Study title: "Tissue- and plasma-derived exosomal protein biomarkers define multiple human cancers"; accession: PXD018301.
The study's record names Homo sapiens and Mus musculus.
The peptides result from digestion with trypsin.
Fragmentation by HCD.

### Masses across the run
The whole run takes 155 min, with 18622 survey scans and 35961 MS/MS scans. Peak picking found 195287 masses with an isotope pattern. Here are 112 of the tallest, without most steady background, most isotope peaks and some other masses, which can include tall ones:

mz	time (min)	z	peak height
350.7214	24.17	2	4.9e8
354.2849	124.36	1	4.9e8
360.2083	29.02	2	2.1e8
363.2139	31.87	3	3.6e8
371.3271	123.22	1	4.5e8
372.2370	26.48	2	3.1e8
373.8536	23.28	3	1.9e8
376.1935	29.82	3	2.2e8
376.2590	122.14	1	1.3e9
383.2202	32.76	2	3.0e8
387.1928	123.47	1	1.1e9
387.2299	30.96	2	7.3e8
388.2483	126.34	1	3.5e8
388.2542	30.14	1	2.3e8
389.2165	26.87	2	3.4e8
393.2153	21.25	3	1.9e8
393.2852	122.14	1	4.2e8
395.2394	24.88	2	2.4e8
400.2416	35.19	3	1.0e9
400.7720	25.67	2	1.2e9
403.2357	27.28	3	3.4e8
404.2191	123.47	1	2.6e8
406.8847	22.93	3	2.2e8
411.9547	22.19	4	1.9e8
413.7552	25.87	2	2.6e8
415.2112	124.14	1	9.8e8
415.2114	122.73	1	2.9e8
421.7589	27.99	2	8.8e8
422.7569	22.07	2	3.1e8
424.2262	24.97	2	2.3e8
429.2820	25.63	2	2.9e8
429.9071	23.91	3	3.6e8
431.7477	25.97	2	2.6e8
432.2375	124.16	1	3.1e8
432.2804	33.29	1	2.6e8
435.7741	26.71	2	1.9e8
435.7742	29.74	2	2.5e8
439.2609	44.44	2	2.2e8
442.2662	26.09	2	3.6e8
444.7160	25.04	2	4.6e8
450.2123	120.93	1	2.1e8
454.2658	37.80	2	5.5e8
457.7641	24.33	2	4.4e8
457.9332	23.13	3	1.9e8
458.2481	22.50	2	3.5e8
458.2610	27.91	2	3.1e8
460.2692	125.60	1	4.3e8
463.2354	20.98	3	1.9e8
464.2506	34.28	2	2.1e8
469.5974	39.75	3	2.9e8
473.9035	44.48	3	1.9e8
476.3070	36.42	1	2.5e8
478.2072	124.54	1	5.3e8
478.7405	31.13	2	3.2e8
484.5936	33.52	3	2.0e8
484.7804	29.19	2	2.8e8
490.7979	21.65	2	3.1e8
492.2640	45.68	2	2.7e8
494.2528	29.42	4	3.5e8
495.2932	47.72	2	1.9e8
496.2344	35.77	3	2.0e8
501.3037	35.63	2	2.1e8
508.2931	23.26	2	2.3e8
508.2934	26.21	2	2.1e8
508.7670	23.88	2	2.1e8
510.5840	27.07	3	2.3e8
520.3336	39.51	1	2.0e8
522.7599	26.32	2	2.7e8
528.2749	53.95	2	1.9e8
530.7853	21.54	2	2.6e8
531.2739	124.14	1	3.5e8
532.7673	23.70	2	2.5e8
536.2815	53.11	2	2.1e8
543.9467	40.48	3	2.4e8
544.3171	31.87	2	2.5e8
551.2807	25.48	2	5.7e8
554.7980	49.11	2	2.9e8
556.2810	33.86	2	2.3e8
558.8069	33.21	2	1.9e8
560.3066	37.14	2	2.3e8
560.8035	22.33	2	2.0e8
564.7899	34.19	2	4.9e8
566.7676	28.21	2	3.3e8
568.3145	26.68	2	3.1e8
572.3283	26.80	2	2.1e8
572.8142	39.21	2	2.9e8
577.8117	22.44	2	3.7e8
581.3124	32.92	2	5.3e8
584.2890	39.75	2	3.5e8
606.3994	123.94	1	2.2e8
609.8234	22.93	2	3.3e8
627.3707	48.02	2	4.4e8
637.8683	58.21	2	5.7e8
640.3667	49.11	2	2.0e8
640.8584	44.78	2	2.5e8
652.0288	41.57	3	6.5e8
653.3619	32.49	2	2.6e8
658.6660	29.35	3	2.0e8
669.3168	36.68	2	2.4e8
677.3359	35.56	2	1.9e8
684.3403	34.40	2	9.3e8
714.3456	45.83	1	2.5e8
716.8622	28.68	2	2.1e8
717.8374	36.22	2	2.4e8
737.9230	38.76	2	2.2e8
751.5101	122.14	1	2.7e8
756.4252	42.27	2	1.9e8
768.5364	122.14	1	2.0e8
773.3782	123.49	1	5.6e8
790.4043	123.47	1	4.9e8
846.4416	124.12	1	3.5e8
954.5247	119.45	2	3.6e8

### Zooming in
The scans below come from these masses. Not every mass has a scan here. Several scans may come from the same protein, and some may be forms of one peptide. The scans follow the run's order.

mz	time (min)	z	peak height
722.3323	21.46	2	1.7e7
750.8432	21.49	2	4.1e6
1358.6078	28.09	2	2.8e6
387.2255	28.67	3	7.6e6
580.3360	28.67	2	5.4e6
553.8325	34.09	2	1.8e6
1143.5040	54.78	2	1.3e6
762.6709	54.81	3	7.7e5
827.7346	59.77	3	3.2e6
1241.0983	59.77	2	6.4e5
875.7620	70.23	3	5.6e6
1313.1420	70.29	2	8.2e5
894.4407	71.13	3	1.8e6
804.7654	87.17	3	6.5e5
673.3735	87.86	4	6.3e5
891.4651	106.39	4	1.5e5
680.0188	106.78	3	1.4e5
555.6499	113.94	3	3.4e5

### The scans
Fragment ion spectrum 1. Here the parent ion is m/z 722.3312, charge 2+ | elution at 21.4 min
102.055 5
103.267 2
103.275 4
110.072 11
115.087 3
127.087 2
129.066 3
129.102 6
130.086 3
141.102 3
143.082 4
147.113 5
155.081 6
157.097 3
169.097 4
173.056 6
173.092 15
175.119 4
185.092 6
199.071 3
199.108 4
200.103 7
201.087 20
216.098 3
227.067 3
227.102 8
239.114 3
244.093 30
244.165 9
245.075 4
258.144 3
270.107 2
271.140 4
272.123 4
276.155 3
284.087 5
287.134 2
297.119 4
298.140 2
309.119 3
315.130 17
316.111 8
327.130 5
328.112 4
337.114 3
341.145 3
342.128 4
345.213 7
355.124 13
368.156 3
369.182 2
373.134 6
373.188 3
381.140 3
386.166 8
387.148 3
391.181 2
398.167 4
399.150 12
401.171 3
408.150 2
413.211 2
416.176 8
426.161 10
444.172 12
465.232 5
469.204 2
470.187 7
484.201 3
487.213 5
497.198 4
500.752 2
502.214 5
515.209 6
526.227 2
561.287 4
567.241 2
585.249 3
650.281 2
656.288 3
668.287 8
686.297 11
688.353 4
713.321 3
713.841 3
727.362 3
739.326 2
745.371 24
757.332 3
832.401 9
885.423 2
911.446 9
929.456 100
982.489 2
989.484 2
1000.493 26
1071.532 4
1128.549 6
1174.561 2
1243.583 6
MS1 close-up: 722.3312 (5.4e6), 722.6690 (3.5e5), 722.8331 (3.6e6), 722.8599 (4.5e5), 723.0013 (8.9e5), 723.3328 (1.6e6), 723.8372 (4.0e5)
Ion assignments:
- y1 +K, 147.113
- y2 +P, 244.165
- y3 +T, 345.213
- y5 +SE, 561.287
- y7 +PS, 745.371
- y7++, 373.188
- y8 +S, 832.401
- y9 +P, 929.456
- y9++, 465.232
- y10 +A, 1000.493
- y10++, 500.752
- y11 +A, 1071.532
- y12 +G, 1128.549
- y13 +D, 1243.583
- b2 +AE, 201.087
- b3 +D, 316.111
- b4 +G, 373.134
- b5 +A, 444.172
- b6 +A, 515.209
- y1-H2O, 129.102
- y1-NH3, 130.086
- y7-H2O, 727.362
- y9-H2O, 911.446
- y10-H2O, 982.489
- b4-H2O, 355.124
- b5-H2O, 426.161
- b6-H2O, 497.198
- a2, 173.092
- a5, 416.176
- a6, 487.213
- precursor-H2O++, 713.321
- int(AA-CO), 115.087
- int(GA), 129.066
- int(AP-CO), 141.102
- int(AA), 143.082
- int(PS-CO), 157.097
- int(AP), 169.097
- int(DG), 173.056
- int(PS), 185.092
- int(TP), 199.108
- int(GAA), 200.103
- int(ED-H2O), 227.067
- int(DGA), 244.093
- int(ED), 245.075
- int(SPS), 272.123
- int(DGAA), 315.130
- int(PSSET), 502.214
- int(PSPSSE), 585.249
- E immonium, 102.055
Proposed sequence: AEDGAAPSPSSETPK
How sure: 99%
Other contenders: n/a
Source protein: Myristoylated alanine-rich C-kinase substrate (Marcks, P26645)

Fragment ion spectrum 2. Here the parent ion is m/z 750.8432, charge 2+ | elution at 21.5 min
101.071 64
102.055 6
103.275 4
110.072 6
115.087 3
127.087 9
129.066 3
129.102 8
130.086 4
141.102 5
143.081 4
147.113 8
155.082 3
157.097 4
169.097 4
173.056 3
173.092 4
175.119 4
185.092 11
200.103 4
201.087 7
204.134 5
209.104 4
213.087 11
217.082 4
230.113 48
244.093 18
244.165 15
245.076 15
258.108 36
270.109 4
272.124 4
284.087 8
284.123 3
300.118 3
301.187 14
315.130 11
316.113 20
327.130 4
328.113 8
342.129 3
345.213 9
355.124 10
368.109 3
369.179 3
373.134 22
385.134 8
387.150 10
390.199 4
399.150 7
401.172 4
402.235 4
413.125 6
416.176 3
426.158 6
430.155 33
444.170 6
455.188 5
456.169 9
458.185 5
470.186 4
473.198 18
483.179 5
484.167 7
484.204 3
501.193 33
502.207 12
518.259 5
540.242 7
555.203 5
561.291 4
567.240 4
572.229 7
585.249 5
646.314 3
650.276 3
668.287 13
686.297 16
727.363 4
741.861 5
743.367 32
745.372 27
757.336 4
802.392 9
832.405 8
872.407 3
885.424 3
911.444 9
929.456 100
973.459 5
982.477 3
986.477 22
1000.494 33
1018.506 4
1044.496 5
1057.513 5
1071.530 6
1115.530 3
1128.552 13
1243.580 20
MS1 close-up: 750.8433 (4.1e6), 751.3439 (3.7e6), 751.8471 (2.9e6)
Compared with scan 1, this peptide measures about 57.02 Da heavier. Shared peaks include that scan's y5, y7, y8, y9, y10, y11, y12 and y13. Moved by the same mass: that scan's b2 to 258.108, b3 to 373.134, b4 to 430.155, b5 to 501.193, b6 to 572.229.
Ion assignments:
- y1 +K, 147.113
- y2 +P, 244.165
- y3 +T, 345.213
- y5 +SE, 561.291
- y7 +PS, 745.372
- y8 +S, 832.405
- y9 +P, 929.456
- y10 +A, 1000.494
- y11 +A, 1071.530
- y12 +G, 1128.552
- y13 +D, 1243.580
- b2 +AE(cam), 258.108
- b3 +D, 373.134
- b4 +G, 430.155
- b5 +A, 501.193
- b6 +A, 572.229
- y1-H2O, 129.102
- y1-NH3, 130.086
- y7-H2O, 727.363
- y9-H2O, 911.444
- y10-H2O, 982.477
- b3-H2O, 355.124
- b5-H2O, 483.179
- a2, 230.113
- a5, 473.198
- int(GA-CO), 101.071
- int(AA-CO), 115.087
- int(GA), 129.066
- int(AP-CO), 141.102
- int(AA), 143.081
- int(PS-CO), 157.097
- int(AP), 169.097
- int(DG), 173.056
- int(PS), 185.092
- int(GAA), 200.103
- int(SE), 217.082
- int(DGA), 244.093
- int(SPS), 272.124
- int(DGAA), 315.130
- int(PSPS), 369.179
- int(PSPSSE), 585.249
- E immonium, 102.055
Proposed sequence: AE(cam)DGAAPSPSSETPK
How sure: 65%
Other contenders: (cam)-AEDGAAPSPSSETPK, probability 15%; another sequence or form, probability 20%
The doubt is over which residue is modified.
Source protein: Myristoylated alanine-rich C-kinase substrate (Marcks, P26645), if the peptide is right

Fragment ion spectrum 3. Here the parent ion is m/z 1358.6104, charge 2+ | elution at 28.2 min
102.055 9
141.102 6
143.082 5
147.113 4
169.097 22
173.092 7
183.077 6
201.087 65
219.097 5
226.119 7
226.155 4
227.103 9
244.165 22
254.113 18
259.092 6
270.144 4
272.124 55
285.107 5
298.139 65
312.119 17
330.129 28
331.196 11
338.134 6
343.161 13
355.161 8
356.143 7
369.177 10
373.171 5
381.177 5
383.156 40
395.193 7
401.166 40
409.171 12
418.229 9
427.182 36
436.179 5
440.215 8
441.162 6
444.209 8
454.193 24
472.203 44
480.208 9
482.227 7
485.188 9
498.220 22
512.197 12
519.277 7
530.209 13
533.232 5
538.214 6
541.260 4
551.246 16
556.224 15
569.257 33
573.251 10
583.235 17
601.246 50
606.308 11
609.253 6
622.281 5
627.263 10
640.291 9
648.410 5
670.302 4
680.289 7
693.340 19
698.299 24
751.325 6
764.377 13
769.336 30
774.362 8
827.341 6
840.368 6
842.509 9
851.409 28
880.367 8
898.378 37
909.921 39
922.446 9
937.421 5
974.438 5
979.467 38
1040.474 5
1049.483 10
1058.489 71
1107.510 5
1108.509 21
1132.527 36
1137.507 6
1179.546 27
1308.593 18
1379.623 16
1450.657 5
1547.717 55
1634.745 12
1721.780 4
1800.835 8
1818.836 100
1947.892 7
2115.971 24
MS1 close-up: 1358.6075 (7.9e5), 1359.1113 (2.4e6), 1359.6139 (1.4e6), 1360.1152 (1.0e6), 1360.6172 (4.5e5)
Ion assignments:
- y1 +K, 147.113
- y2 +P, 244.165
- y3 +S, 331.196
- y4 +S, 418.229
- y5 +T, 519.277
- y6 +S, 606.308
- y7 +S, 693.340
- y8 +A, 764.377
- y9 +S, 851.409
- y10 +A, 922.446
- y11 +G, 979.467
- y12 +E, 1108.509
- y13 +A, 1179.546
- y14 +E, 1308.593
- y15 +A, 1379.623
- y16 +A, 1450.657
- y17 +P, 1547.717
- y17++, 774.362
- y18 +S, 1634.745
- y19 +S, 1721.780
- y20 +P, 1818.836
- y20++, 909.921
- y21 +E, 1947.892
- y21++, 974.438
- y23 +PA, 2115.971
- y23++, 1058.489
- b2 +EA, 201.087
- b3 +A, 272.124
- b4 +E, 401.166
- b5 +A, 472.203
- b6 +E, 601.246
- b7 +P, 698.299
- b8 +A, 769.336
- b9 +E, 898.378
- y2-H2O, 226.155
- y20-H2O, 1800.835
- y23-H2O++, 1049.483
- b2-H2O, 183.077
- b3-H2O, 254.113
- b4-H2O, 383.156
- b5-H2O, 454.193
- b6-H2O, 583.235
- b7-H2O, 680.289
- b8-H2O, 751.325
- b9-H2O, 880.367
- a1, 102.055
- a2, 173.092
- a4, 373.171
- a5, 444.209
- a6, 573.251
- a7, 670.302
- int(PA-CO), 141.102
- int(AA), 143.082
- int(PA), 169.097
- int(EP), 227.103
- int(AEP), 298.139
- int(EAE-H2O), 312.119
- int(EAE), 330.129
- int(AAEA), 343.161
- int(AEPA), 369.177
- int(PAEP), 395.193
- int(EAEP), 427.182
- int(PSSPA), 440.215
- int(PAEPS), 482.227
- int(PAEPSS), 569.257
Proposed sequence: EAAEAEPAEPSSPAAEAEGASASSTSSPK
How sure: 99%
Other contenders: n/a
Source protein: Myristoylated alanine-rich C-kinase substrate (Marcks, P26645)

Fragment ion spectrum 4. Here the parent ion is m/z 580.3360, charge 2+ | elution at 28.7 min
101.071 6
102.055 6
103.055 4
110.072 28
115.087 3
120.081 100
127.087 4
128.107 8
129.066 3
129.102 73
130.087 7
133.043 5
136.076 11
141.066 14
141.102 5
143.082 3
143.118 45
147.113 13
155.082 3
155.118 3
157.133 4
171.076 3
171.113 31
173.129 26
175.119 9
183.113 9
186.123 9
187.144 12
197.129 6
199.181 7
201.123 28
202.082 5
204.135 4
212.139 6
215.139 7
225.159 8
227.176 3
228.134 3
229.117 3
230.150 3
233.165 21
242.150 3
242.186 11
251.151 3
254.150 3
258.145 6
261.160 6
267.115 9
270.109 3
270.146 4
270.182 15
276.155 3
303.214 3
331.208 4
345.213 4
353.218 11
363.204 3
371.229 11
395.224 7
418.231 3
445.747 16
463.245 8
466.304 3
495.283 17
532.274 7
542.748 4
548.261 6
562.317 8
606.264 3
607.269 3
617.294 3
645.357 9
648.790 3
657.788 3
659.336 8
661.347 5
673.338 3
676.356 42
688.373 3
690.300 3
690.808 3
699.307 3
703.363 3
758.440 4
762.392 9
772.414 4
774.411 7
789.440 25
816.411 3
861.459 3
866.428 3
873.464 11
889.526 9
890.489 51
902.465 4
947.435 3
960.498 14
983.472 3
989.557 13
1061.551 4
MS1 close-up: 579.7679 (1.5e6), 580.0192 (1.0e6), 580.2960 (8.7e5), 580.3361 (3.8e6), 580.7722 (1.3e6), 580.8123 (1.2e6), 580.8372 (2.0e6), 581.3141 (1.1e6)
Ion assignments:
- y1 +K, 147.113
- y6, 676.356
- y7 +L, 789.440
- y7++, 395.224
- b2 +KL, 242.186
- b3 +E, 371.229
- b7, 772.414
- y1-H2O, 129.102
- y1-NH3, 130.087
- y6-NH3, 659.336
- b2-NH3, 225.159
- b3-H2O, 353.218
- b4-H2O, 466.304
- Q immonium, 101.071
- E immonium, 102.055
Proposed sequence: KLELSSNQIK
How sure: 95%
Other contenders: n/a
Source protein: Toll-like receptor 3 (TLR3, O15455, Homo sapiens)

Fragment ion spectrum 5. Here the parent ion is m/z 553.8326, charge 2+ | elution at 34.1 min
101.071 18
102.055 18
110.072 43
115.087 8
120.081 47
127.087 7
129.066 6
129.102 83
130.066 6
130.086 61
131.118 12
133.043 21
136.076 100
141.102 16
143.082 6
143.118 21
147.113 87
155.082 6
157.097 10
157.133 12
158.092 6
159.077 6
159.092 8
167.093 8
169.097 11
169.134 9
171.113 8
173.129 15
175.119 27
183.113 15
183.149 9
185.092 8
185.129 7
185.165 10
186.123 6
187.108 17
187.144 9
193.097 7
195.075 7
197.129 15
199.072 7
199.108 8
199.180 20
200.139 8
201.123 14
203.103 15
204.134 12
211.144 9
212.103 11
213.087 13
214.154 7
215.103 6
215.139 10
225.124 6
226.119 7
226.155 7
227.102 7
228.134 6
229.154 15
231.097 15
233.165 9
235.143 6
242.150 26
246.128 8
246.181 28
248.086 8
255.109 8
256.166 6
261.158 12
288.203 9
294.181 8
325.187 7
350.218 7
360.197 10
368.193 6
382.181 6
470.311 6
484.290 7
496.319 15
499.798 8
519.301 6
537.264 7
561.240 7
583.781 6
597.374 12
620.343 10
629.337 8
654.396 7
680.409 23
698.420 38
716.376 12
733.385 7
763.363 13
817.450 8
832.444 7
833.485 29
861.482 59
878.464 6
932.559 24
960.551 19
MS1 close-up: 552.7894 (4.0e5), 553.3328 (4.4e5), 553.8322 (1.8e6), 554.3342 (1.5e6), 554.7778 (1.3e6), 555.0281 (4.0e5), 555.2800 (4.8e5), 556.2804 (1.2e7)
Ion assignments:
- y1 +K, 147.113
- y2 +V, 246.181
- y8++, 496.319
- b4, 484.290
- b5 +L, 597.374
- b6 +T, 698.420
- b7 +Y, 861.482
- b8 +V, 960.551
- y1-H2O, 129.102
- y1-NH3, 130.086
- y2-NH3, 229.154
- b2-NH3, 255.109
- b3-NH3, 368.193
- b6-H2O, 680.409
- a7, 833.485
- a8, 932.559
- Y immonium, 136.076
Proposed sequence: DRLVLTYVK
How sure: 99%
Other contenders: n/a
Source protein: Cation-independent mannose-6-phosphate receptor (Igf2r, Q07113)

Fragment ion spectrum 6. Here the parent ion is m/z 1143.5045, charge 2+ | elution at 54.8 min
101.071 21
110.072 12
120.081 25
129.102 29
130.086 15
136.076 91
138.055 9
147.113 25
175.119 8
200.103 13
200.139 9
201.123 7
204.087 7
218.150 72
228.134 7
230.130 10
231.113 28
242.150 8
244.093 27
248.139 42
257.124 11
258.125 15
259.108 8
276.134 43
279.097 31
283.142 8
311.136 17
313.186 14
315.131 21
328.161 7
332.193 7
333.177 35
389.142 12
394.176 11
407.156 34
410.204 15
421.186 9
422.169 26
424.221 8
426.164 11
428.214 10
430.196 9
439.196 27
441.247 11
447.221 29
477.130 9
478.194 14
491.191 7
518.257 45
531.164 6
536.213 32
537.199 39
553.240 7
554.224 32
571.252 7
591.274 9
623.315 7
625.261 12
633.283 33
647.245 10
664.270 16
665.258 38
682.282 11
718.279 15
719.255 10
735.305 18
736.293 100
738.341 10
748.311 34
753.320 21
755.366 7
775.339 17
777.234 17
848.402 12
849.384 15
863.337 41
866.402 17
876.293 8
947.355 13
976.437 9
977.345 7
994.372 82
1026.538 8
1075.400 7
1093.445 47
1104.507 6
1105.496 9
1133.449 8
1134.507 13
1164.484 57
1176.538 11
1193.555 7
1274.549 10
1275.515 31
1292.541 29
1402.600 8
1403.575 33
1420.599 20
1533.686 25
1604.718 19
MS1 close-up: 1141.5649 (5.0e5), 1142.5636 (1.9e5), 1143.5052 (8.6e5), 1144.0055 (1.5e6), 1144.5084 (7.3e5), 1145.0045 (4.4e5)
Ion assignments:
- y1 +K, 147.113
- y2 +A, 218.150
- y3 +N(deam), 333.177
- y4 +N, 447.221
- y5 +A, 518.257
- y6 +D, 633.283
- y7 +D, 748.311
- y8 +D, 863.337
- y9 +M, 994.372
- y10 +V, 1093.445
- y11 +A, 1164.484
- y12 +Q, 1292.541
- y13 +Q, 1420.599
- y14 +L, 1533.686
- y15 +A, 1604.718
- b2 +QF, 276.134
- b3 +Y, 439.196
- b4 +D, 554.224
- b5 +Q, 682.282
- b6 +A, 753.320
- b7 +L, 866.402
- b10 +QQA, 1193.555
- y1-H2O, 129.102
- y1-NH3, 130.086
- y2-H2O, 200.139
- y2-NH3, 201.123
- y4-NH3, 430.196
- y9-NH3, 977.345
- y12-NH3, 1275.515
- y13-H2O, 1402.600
- y13-NH3, 1403.575
- b2-H2O, 258.125
- b2-NH3, 259.108
- b3-H2O, 421.186
- b3-NH3, 422.169
- b4-H2O, 536.213
- b4-NH3, 537.199
- b5-H2O, 664.270
- b5-NH3, 665.258
- b6-H2O, 735.305
- b6-NH3, 736.293
- b7-NH3, 849.384
- b9-H2O, 1104.507
- b9-NH3, 1105.496
- b10-NH3, 1176.538
- a1, 101.071
- a2, 248.139
- int(QA), 200.103
- int(LQ), 242.150
- int(DQ), 244.093
- int(QQ), 257.124
- int(YD), 279.097
- int(FY-CO), 283.142
- int(FY), 311.136
- int(QAL), 313.186
- int(DQA), 315.131
- int(QQA), 328.161
- int(YDQ), 407.156
- int(FYD), 426.164
- int(DQAL), 428.214
- int(QALQ), 441.247
- int(MDDD), 477.130
- int(YDQA), 478.194
- F immonium, 120.081
- Y immonium, 136.076
Proposed sequence: QFYDQALQQAVMDDDANN(deam)AK
How sure: 95%
Other contenders: QFYDQALQQAVMDDDAN(deam)NAK, probability 5%
The doubt is over which residue is modified.
Source protein: CD81 antigen (Cd81, P35762)

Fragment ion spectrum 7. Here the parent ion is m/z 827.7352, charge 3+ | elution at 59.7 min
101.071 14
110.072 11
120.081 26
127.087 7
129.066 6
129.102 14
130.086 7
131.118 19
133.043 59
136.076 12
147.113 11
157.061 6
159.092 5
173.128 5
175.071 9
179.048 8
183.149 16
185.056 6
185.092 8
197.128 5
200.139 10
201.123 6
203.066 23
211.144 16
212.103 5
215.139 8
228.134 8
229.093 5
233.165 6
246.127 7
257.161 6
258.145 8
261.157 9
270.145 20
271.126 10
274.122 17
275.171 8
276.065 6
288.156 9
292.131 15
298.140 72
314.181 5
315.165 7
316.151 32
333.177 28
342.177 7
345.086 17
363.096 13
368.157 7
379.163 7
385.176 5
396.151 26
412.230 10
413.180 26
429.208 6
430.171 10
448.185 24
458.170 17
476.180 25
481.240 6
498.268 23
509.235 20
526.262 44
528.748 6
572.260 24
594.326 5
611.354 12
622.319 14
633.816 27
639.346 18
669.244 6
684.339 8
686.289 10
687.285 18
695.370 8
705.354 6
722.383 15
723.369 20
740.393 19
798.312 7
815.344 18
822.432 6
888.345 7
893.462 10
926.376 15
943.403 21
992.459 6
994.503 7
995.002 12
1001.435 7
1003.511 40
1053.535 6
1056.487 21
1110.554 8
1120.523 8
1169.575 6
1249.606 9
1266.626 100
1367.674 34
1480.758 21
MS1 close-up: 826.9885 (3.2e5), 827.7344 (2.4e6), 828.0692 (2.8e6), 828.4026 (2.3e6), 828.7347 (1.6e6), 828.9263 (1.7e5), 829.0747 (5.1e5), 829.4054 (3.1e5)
Ion assignments:
- y1 +K, 147.113
- y2 +Q, 275.171
- y3 +H, 412.230
- y4 +C(cam), 572.260
- y5 +D, 687.285
- y6 +Q, 815.344
- y7 +Q, 943.403
- y8 +L, 1056.487
- y8++, 528.748
- y9 +L, 1169.575
- y10 +P, 1266.626
- y10++, 633.816
- y11 +T, 1367.674
- y11++, 684.339
- y12 +L, 1480.758
- y18++, 1003.511
- b2 +N(deam)S, 203.066
- b3 +L, 316.151
- b4 +C(cam), 476.180
- b9, 888.345
- b10 +I, 1001.435
- y1-H2O, 129.102
- y1-NH3, 130.086
- y2-H2O, 257.161
- y2-NH3, 258.145
- y6-NH3, 798.312
- y7-NH3, 926.376
- y10-NH3, 1249.606
- y18-H2O++, 994.503
- y18-NH3++, 995.002
- b2-H2O, 185.056
- b3-H2O, 298.140
- b4-H2O, 458.170
- a2, 175.071
- a3, 288.156
- a4, 448.185
- int(SL-CO), 173.128
- int(PL-CO), 183.149
- int(PS), 185.092
- int(LT-H2O), 197.128
- int(NI-CO), 200.139
- int(SL), 201.123
- int(PL), 211.144
- int(LT), 215.139
- int(NI), 228.134
- int(GGN), 229.093
- int(LC(cam)-CO), 246.127
- int(LC(cam)), 274.122
- int(DC(cam)), 276.065
- int(GGNI), 342.177
- int(PSGGN), 413.180
- int(PSGGNI), 526.262
- int(PLLQQD), 695.370
- Q immonium, 101.071
- H immonium, 110.072
- C(cam) immonium, 133.043
Proposed sequence: N(deam)SLC(cam)PSGGNILTPLLQQDC(cam)HQK
How sure: 98%
Other contenders: n/a
Source protein: CD81 antigen (Cd81, P35762)

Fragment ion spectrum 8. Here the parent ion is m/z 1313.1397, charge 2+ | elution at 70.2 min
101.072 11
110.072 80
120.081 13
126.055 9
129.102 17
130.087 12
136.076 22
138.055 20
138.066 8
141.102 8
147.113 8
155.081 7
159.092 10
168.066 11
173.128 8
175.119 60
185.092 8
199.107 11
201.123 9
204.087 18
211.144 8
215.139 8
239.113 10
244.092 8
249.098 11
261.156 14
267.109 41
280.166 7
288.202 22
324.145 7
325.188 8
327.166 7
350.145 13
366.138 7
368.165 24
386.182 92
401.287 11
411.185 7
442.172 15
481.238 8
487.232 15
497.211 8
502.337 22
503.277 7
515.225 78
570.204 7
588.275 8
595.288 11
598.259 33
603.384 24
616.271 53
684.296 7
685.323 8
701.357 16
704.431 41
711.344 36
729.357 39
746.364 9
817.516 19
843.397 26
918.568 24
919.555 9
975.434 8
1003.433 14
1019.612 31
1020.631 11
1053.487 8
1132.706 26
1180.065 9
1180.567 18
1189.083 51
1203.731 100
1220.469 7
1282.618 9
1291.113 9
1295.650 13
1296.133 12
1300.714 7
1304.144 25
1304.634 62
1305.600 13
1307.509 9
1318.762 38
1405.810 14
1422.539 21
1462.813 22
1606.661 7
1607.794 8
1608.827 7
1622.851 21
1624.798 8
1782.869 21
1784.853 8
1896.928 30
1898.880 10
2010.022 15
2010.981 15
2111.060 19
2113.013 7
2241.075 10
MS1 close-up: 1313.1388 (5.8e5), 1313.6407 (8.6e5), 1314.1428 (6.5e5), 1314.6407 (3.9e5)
Ion assignments:
- y1 +R, 175.119
- y2 +L, 288.202
- y3 +I, 401.287
- y4 +T, 502.337
- y5 +T, 603.384
- y6 +T, 704.431
- y7 +L, 817.516
- y8 +T, 918.568
- y9 +T, 1019.612
- y10 +L, 1132.706
- y11 +A, 1203.731
- y12 +N(deam), 1318.762
- y13 +S, 1405.810
- y14 +G, 1462.813
- y15 +C(cam), 1622.851
- y16 +C(cam), 1782.869
- y17 +N, 1896.928
- y18 +L, 2010.022
- y19 +T, 2111.060
- y21++ +HE, 1189.083
- b3 +TFH, 386.182
- b4 +E, 515.225
- b5 +T, 616.271
- b6 +L, 729.357
- b7 +N, 843.397
- b8 +C(cam), 1003.433
- b10 +C(cam)G, 1220.469
- b11 +S, 1307.509
- b12 +N(deam), 1422.539
- b14 +AL, 1606.661
- y21-H2O++, 1180.065
- y21-NH3++, 1180.567
- b3-H2O, 368.165
- b4-H2O, 497.211
- b5-H2O, 598.259
- b6-H2O, 711.344
- a4, 487.232
- a5, 588.275
- a8, 975.434
- precursor-H2O++, 1304.144
- precursor-NH3++, 1304.634
- int(TL), 215.139
- int(HE-CO), 239.113
- int(HE-H2O), 249.098
- int(HE), 267.109
- int(HETL), 481.238
- H immonium, 110.072
- F immonium, 120.081
Proposed sequence: TFHETLNC(cam)C(cam)GSN(deam)ALTTLTTTILR
How sure: 99%
Other contenders: n/a
Source protein: CD81 antigen (Cd81, P35762)

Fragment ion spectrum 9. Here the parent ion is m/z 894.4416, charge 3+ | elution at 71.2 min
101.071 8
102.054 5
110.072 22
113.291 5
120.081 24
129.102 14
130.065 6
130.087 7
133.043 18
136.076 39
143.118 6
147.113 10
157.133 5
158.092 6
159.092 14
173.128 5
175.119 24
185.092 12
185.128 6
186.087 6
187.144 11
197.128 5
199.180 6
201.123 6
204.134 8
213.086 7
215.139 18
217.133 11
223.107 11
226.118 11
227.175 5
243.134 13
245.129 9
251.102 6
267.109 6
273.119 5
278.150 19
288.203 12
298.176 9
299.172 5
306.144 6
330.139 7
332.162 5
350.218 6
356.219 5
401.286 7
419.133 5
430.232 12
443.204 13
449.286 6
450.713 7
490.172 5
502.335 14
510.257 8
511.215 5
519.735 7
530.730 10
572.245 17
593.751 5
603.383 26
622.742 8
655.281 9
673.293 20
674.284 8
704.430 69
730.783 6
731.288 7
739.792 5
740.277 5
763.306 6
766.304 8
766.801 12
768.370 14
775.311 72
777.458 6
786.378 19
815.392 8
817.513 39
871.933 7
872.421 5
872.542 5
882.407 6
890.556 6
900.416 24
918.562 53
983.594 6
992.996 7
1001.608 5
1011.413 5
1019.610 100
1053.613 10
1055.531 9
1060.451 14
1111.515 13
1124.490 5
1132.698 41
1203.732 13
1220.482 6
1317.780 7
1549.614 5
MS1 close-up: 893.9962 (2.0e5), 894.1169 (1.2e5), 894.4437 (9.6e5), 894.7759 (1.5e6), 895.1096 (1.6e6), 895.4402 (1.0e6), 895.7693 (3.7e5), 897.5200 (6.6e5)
Relative to scan 8, this peptide measures about 56.04 Da heavier. Shared peaks include scan 8's y4, y5, y6, y7, y8, y9, y10 and y11.
Ion assignments:
- y1 +R, 175.119
- y2 +L, 288.203
- y3 +I, 401.286
- y4 +T, 502.335
- y5 +T, 603.383
- y6 +T, 704.430
- y7 +L, 817.513
- y8 +T, 918.562
- y9 +T, 1019.610
- y10 +L, 1132.698
- y11 +A, 1203.732
- y12 +N, 1317.780
- y19++, 1055.531
- b2 +(cam)-TF, 306.144
- b3 +H, 443.204
- b4 +E, 572.245
- b5 +T, 673.293
- b6 +L, 786.378
- b7 +N, 900.416
- b7++, 450.713
- b8 +C(cam), 1060.451
- b8++, 530.730
- b9 +C(cam), 1220.482
- b12++ +GSN, 739.792
- b13 +A, 1549.614
- b13++, 775.311
- y1-NH3, 158.092
- y9-H2O, 1001.608
- b5-H2O, 655.281
- b6-H2O, 768.370
- b7-H2O, 882.407
- b12-H2O++, 730.783
- b13-H2O++, 766.304
- b13-NH3++, 766.801
- a2, 278.150
- a7, 872.421
- int(AL-CO), 157.133
- int(AL), 185.128
- int(NA), 186.087
- int(TL-CO), 187.144
- int(TL-H2O), 197.128
- int(IL-CO), 199.180
- int(TL), 215.139
- int(IL), 227.175
- int(HE), 267.109
- int(SNA), 273.119
- int(NAL), 299.172
- int(GSNA), 330.139
- int(C(cam)GSN), 419.133
- E immonium, 102.054
- H immonium, 110.072
- F immonium, 120.081
- C(cam) immonium, 133.043
- b12-H2O++ M+1, 731.288
Proposed sequence: (cam)-TFHETLNC(cam)C(cam)GSNALTTLTTTILR
How sure: 60%
Other contenders: TFH(cam)ETLNC(cam)C(cam)GSNALTTLTTTILR, probability 10%; another sequence or form, probability 30%
The doubt is over which residue is modified.
Source protein: CD81 antigen (Cd81, P35762), if the peptide is right

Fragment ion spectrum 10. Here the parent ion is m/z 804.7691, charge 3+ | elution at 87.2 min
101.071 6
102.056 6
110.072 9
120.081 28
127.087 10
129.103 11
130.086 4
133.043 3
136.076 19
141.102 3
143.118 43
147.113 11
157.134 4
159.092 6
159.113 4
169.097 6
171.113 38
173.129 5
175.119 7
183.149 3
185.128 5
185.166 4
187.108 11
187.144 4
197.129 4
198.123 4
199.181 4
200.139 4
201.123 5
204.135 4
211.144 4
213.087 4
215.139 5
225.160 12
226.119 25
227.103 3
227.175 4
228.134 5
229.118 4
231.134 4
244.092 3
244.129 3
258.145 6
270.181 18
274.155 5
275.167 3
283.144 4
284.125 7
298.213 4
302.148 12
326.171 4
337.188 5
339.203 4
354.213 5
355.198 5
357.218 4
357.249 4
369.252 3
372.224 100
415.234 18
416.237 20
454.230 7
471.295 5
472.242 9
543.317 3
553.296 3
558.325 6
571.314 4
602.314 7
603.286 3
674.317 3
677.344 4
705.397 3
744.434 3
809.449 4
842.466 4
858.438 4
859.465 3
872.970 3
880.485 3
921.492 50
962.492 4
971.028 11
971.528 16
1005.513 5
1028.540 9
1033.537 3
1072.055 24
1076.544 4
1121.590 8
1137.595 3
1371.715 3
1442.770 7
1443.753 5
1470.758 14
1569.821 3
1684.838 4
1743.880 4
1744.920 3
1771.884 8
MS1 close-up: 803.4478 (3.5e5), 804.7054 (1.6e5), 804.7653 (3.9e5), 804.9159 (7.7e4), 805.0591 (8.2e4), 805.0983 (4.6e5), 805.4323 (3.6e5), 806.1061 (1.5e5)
Ion assignments:
- y1 +K, 147.113
- y3 +PQ, 372.224
- y4 +V, 471.295
- y5 +S, 558.325
- y6 +F, 705.397
- y8 +EQ, 962.492
- y9 +A, 1033.537
- y15, 1744.920
- y15++, 872.970
- y16++ +P, 921.492
- y17++ +V, 971.028
- y18++ +D, 1028.540
- y19++ +S, 1072.055
- y20++ +V, 1121.590
- b2 +GL, 171.113
- b3 +V, 270.181
- b4 +S, 357.218
- b5 +D, 472.242
- b6 +V, 571.314
- y1-H2O, 129.103
- y1-NH3, 130.086
- y2-NH3, 258.145
- y3-H2O, 354.213
- y3-NH3, 355.198
- b4-H2O, 339.203
- b5-H2O, 454.230
- b6-H2O, 553.296
- a2, 143.118
- a6, 543.317
- int(AI-CO), 157.134
- int(VS-CO), 159.113
- int(VS-H2O), 169.097
- int(AI), 185.128
- int(VS), 187.108
- int(VP), 197.129
- int(PQ-CO), 198.123
- int(PQ), 226.119
- int(PE), 227.103
- int(VPE), 326.171
- Q immonium, 101.071
- E immonium, 102.056
- F immonium, 120.081
- y17++ M+1, 971.528
Proposed sequence: GLVSDVPEELRAIAEQFSVPQK
How sure: 90%
Other contenders: n/a
Source protein: Prominin-2 (Prom2, Q3UUY6)

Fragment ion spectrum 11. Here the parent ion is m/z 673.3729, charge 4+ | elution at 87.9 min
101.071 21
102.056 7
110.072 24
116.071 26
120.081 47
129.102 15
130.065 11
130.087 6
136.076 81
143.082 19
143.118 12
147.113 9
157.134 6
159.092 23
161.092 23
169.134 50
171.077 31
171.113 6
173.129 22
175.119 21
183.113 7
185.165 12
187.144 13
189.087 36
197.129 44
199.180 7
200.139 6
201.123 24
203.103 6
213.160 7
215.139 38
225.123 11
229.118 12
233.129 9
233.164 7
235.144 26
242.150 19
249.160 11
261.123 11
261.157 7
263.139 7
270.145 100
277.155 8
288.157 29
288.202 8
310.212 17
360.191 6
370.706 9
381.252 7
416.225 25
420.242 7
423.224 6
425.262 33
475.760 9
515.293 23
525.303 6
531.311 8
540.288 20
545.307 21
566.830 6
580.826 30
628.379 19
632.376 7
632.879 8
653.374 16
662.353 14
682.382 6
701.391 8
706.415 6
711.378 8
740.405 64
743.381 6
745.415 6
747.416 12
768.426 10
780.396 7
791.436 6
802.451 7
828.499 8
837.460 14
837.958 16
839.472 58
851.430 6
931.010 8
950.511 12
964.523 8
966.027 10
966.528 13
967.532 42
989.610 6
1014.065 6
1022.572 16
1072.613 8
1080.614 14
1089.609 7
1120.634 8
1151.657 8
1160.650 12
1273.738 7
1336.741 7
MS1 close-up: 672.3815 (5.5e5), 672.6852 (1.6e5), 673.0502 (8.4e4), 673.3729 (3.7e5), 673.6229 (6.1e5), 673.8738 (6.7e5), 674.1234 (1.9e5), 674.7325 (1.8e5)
Ion assignments:
- y1 +R, 175.119
- y2 +L, 288.202
- y3 +H, 425.262
- y4 +D, 540.288
- y5 +I, 653.374
- y6 +S, 740.405
- y6++, 370.706
- y7 +V, 839.472
- y7++, 420.242
- y8 +Q, 967.532
- y9 +L, 1080.614
- y10 +A, 1151.657
- y12 +GQ, 1336.741
- y15++ +HSL, 837.460
- y18++ +ASV, 966.027
- y19++ +L, 1022.572
- y21++ +PV, 1120.634
- y21+++, 747.416
- b2 +ST, 189.087
- b3 +V, 288.157
- y8-NH3, 950.511
- y8-NH3++, 475.760
- y19-NH3++, 1014.065
- b2-H2O, 171.077
- b3-H2O, 270.145
- a2, 161.092
- int(LG-CO), 143.118
- int(PV-CO), 169.134
- int(LG), 171.113
- int(TV-CO), 173.129
- int(TV-H2O), 183.113
- int(VL-CO), 185.165
- int(PV), 197.129
- int(TV), 201.123
- int(VL), 213.160
- int(ID), 229.118
- int(YP-CO), 233.129
- int(VY-CO), 235.144
- int(LQ), 242.150
- int(YP), 261.123
- int(VY), 263.139
- int(PVL), 310.212
- int(VYP), 360.191
- int(PVLA), 381.252
- Q immonium, 101.071
- H immonium, 110.072
- Y immonium, 136.076
- y15++ M+1, 837.958
- y18++ M+1, 966.528
Proposed sequence: STVYPVLASVHSLGQALQVSIDHLR
How sure: 99%
Other contenders: n/a
Source protein: Prominin-2 (Prom2, Q3UUY6)

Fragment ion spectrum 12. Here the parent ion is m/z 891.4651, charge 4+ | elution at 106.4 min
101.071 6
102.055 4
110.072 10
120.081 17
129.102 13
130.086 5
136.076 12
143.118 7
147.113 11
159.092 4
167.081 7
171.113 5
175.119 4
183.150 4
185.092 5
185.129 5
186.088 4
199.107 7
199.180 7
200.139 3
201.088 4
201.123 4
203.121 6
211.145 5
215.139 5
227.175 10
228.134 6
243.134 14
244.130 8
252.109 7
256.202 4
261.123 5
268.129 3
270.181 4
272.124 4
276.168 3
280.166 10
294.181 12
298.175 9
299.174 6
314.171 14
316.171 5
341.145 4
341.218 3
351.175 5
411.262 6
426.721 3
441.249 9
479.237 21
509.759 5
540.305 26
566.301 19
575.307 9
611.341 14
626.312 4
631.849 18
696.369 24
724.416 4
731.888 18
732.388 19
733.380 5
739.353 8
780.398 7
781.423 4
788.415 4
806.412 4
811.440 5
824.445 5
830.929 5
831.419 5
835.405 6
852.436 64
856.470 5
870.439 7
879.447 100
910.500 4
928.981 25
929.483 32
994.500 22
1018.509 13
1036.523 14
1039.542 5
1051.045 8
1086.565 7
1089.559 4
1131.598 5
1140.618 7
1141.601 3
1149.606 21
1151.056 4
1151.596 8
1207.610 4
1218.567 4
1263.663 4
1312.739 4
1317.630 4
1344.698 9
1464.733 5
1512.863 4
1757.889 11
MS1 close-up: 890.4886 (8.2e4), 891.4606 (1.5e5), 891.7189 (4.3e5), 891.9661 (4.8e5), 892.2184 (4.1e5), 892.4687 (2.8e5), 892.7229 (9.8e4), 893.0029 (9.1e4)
Ion assignments:
- y1 +K, 147.113
- y2 +F, 294.181
- y3 +F, 441.249
- y6 +RDV, 811.440
- y11, 1344.698
- y13++ +SQ, 780.398
- y14++ +T, 830.929
- y15 +P, 1757.889
- y15++, 879.447
- y16++ +V, 928.981
- y17++ +M, 994.500
- y18++ +L, 1051.045
- y19++ +A, 1086.565
- b2 +NH, 252.109
- b3 +V, 351.175
- b4 +Q, 479.237
- b6 +PY, 739.353
- b7 +I, 852.436
- b7++, 426.721
- b9 +PS, 1036.523
- b10 +I, 1149.606
- b10++, 575.307
- b11++ +L, 631.849
- b12++ +E, 696.369
- b13++ +A, 731.888
- y1-H2O, 129.102
- y1-NH3, 130.086
- y15-H2O++, 870.439
- b7-NH3, 835.405
- b9-H2O, 1018.509
- b9-H2O++, 509.759
- b10-H2O, 1131.598
- b10-H2O++, 566.301
- a7, 824.445
- int(PS-H2O), 167.081
- int(PT-CO), 171.113
- int(IP-CO), 183.150
- int(PS), 185.092
- int(AL), 185.129
- int(QG), 186.088
- int(PT), 199.107
- int(IL-CO), 199.180
- int(VQ-CO), 200.139
- int(EA), 201.088
- int(SI), 201.123
- int(IP), 211.145
- int(LE-CO), 215.139
- int(IL), 227.175
- int(VQ), 228.134
- int(LE), 243.134
- int(PY), 261.123
- int(IPS-H2O), 280.166
- int(IPS), 298.175
- int(LEA), 314.171
- int(ALM), 316.171
- int(IPSI), 411.262
- int(PSILE), 540.305
- int(PSILEA), 611.341
- Q immonium, 101.071
- E immonium, 102.055
- H immonium, 110.072
- F immonium, 120.081
- Y immonium, 136.076
- b13++ M+1, 732.388
- y16++ M+1, 929.483
Proposed sequence: NHVQPYIPSILEALMVPTSQGFTEVRDVFFK
How sure: 99%
Other contenders: n/a
Source protein: Protein Niban 2 (Niban2, Q8R1F1)

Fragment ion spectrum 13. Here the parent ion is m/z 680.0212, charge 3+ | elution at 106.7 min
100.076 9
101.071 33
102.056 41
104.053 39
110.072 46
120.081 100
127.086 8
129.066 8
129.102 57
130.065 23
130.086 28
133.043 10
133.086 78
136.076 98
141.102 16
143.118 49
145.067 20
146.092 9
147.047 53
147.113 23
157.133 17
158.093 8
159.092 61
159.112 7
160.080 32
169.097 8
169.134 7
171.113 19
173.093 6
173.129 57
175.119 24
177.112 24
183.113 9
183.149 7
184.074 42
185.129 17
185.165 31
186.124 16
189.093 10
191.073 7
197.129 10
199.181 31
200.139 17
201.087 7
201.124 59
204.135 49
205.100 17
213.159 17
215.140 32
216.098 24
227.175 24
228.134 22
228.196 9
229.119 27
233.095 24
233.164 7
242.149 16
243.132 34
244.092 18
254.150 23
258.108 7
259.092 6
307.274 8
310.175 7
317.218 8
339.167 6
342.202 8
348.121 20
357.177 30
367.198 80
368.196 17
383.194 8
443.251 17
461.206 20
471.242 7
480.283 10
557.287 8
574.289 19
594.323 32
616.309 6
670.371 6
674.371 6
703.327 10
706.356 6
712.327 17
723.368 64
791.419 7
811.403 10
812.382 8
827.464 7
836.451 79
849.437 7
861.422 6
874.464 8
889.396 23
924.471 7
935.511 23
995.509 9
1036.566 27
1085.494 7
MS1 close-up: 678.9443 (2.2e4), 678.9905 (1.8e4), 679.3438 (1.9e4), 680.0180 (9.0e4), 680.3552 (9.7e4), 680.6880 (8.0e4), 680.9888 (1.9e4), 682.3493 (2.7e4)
Ion assignments: nothing assigned
Proposed sequence: no reliable match

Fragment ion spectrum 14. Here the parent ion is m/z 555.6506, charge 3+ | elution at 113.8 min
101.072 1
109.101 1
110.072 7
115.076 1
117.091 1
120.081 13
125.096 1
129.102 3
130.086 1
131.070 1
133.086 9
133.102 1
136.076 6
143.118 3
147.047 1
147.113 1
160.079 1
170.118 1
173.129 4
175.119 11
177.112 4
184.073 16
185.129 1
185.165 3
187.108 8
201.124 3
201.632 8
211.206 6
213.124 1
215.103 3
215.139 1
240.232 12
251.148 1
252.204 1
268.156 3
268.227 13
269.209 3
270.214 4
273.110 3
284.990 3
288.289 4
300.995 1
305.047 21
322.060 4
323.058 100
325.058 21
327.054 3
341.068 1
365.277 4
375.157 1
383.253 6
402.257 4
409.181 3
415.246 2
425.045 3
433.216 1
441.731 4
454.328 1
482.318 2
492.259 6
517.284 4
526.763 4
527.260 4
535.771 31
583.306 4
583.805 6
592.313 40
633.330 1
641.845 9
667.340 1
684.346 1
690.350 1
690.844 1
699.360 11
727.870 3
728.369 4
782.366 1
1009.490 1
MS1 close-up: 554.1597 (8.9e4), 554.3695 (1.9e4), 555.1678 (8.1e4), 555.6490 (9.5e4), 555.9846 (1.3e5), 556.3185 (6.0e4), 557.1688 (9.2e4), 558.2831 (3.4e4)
Ion assignments:
- y1 +R, 175.119
- y3 +AR, 402.257
- y3++, 201.632
- y4 +D, 517.284
- y7++ +HLD, 441.731
- y8++ +T, 492.259
- y9++ +S, 535.771
- y10++ +L, 592.313
- y11++ +V, 641.845
- y12++ +D, 699.360
- b1 +(myr)-G, 268.227
- b2 +D, 383.253
- b3 +V, 482.318
- y6-NH3, 728.369
- y7-NH3++, 433.216
- y9-H2O++, 526.763
- y9-NH3++, 527.260
- y10-H2O++, 583.306
- y10-NH3++, 583.805
- y11-NH3++, 633.330
- y12-H2O++, 690.350
- y12-NH3++, 690.844
- a1, 240.232
- a3, 454.328
- int(LS-CO), 173.129
- int(DV-CO), 187.108
- int(LS), 201.124
- int(DV), 215.103
- int(HL), 251.148
- H immonium, 110.072
Proposed sequence: (myr)-GDVLSTHLDDARR
How sure: 85%
Other contenders: another sequence or form, probability 15%
Source protein: Protein Niban 2 (Niban2, Q8R1F1)

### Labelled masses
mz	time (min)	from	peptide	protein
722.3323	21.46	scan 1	AEDGAAPSPSSETPK	Marcks
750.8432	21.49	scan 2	AE(cam)DGAAPSPSSETPK (uncertain)	Marcks, if the peptide is right
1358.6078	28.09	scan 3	EAAEAEPAEPSSPAAEAEGASASSTSSPK	Marcks
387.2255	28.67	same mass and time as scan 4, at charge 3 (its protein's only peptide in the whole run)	KLELSSNQIK	TLR3 (rests on one peptide)
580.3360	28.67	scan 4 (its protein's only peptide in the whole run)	KLELSSNQIK	TLR3 (rests on one peptide)
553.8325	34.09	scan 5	DRLVLTYVK	Igf2r
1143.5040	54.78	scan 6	QFYDQALQQAVMDDDANN(deam)AK (site uncertain)	Cd81
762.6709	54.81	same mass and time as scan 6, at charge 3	QFYDQALQQAVMDDDANN(deam)AK (site uncertain)	Cd81
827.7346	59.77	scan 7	N(deam)SLC(cam)PSGGNILTPLLQQDC(cam)HQK	Cd81
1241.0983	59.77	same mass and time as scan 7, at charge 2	N(deam)SLC(cam)PSGGNILTPLLQQDC(cam)HQK	Cd81
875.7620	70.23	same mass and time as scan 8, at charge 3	TFHETLNC(cam)C(cam)GSN(deam)ALTTLTTTILR	Cd81
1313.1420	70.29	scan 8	TFHETLNC(cam)C(cam)GSN(deam)ALTTLTTTILR	Cd81
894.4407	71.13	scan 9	(cam)-TFHETLNC(cam)C(cam)GSNALTTLTTTILR (uncertain)	Cd81, if the peptide is right
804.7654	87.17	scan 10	GLVSDVPEELRAIAEQFSVPQK	Prom2
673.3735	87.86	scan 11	STVYPVLASVHSLGQALQVSIDHLR	Prom2
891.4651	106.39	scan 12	NHVQPYIPSILEALMVPTSQGFTEVRDVFFK	Niban2
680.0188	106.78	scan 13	not assigned	-
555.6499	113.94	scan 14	(myr)-GDVLSTHLDDARR	Niban2

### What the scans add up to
- Scans 1 and 3: 2 peptides of Myristoylated alanine-rich C-kinase substrate (Marcks, P26645). These scans cover residues 102-145 of its 309 residues. Scan 2 may belong here too.
- Scans 6, 7 and 8: 3 peptides of CD81 antigen (Cd81, P35762). These scans cover residues 125-144 and 149-193 of its 236 residues. Scan 9 may belong here too.
- Scans 10 and 11: 2 peptides of Prominin-2 (Prom2, Q3UUY6). These scans cover residues 199-220 and 243-267 of its 835 residues.
- Scans 12 and 14: 2 peptides of Protein Niban 2 (Niban2, Q8R1F1). These scans cover residues 2-14 and 337-367 of its 749 residues.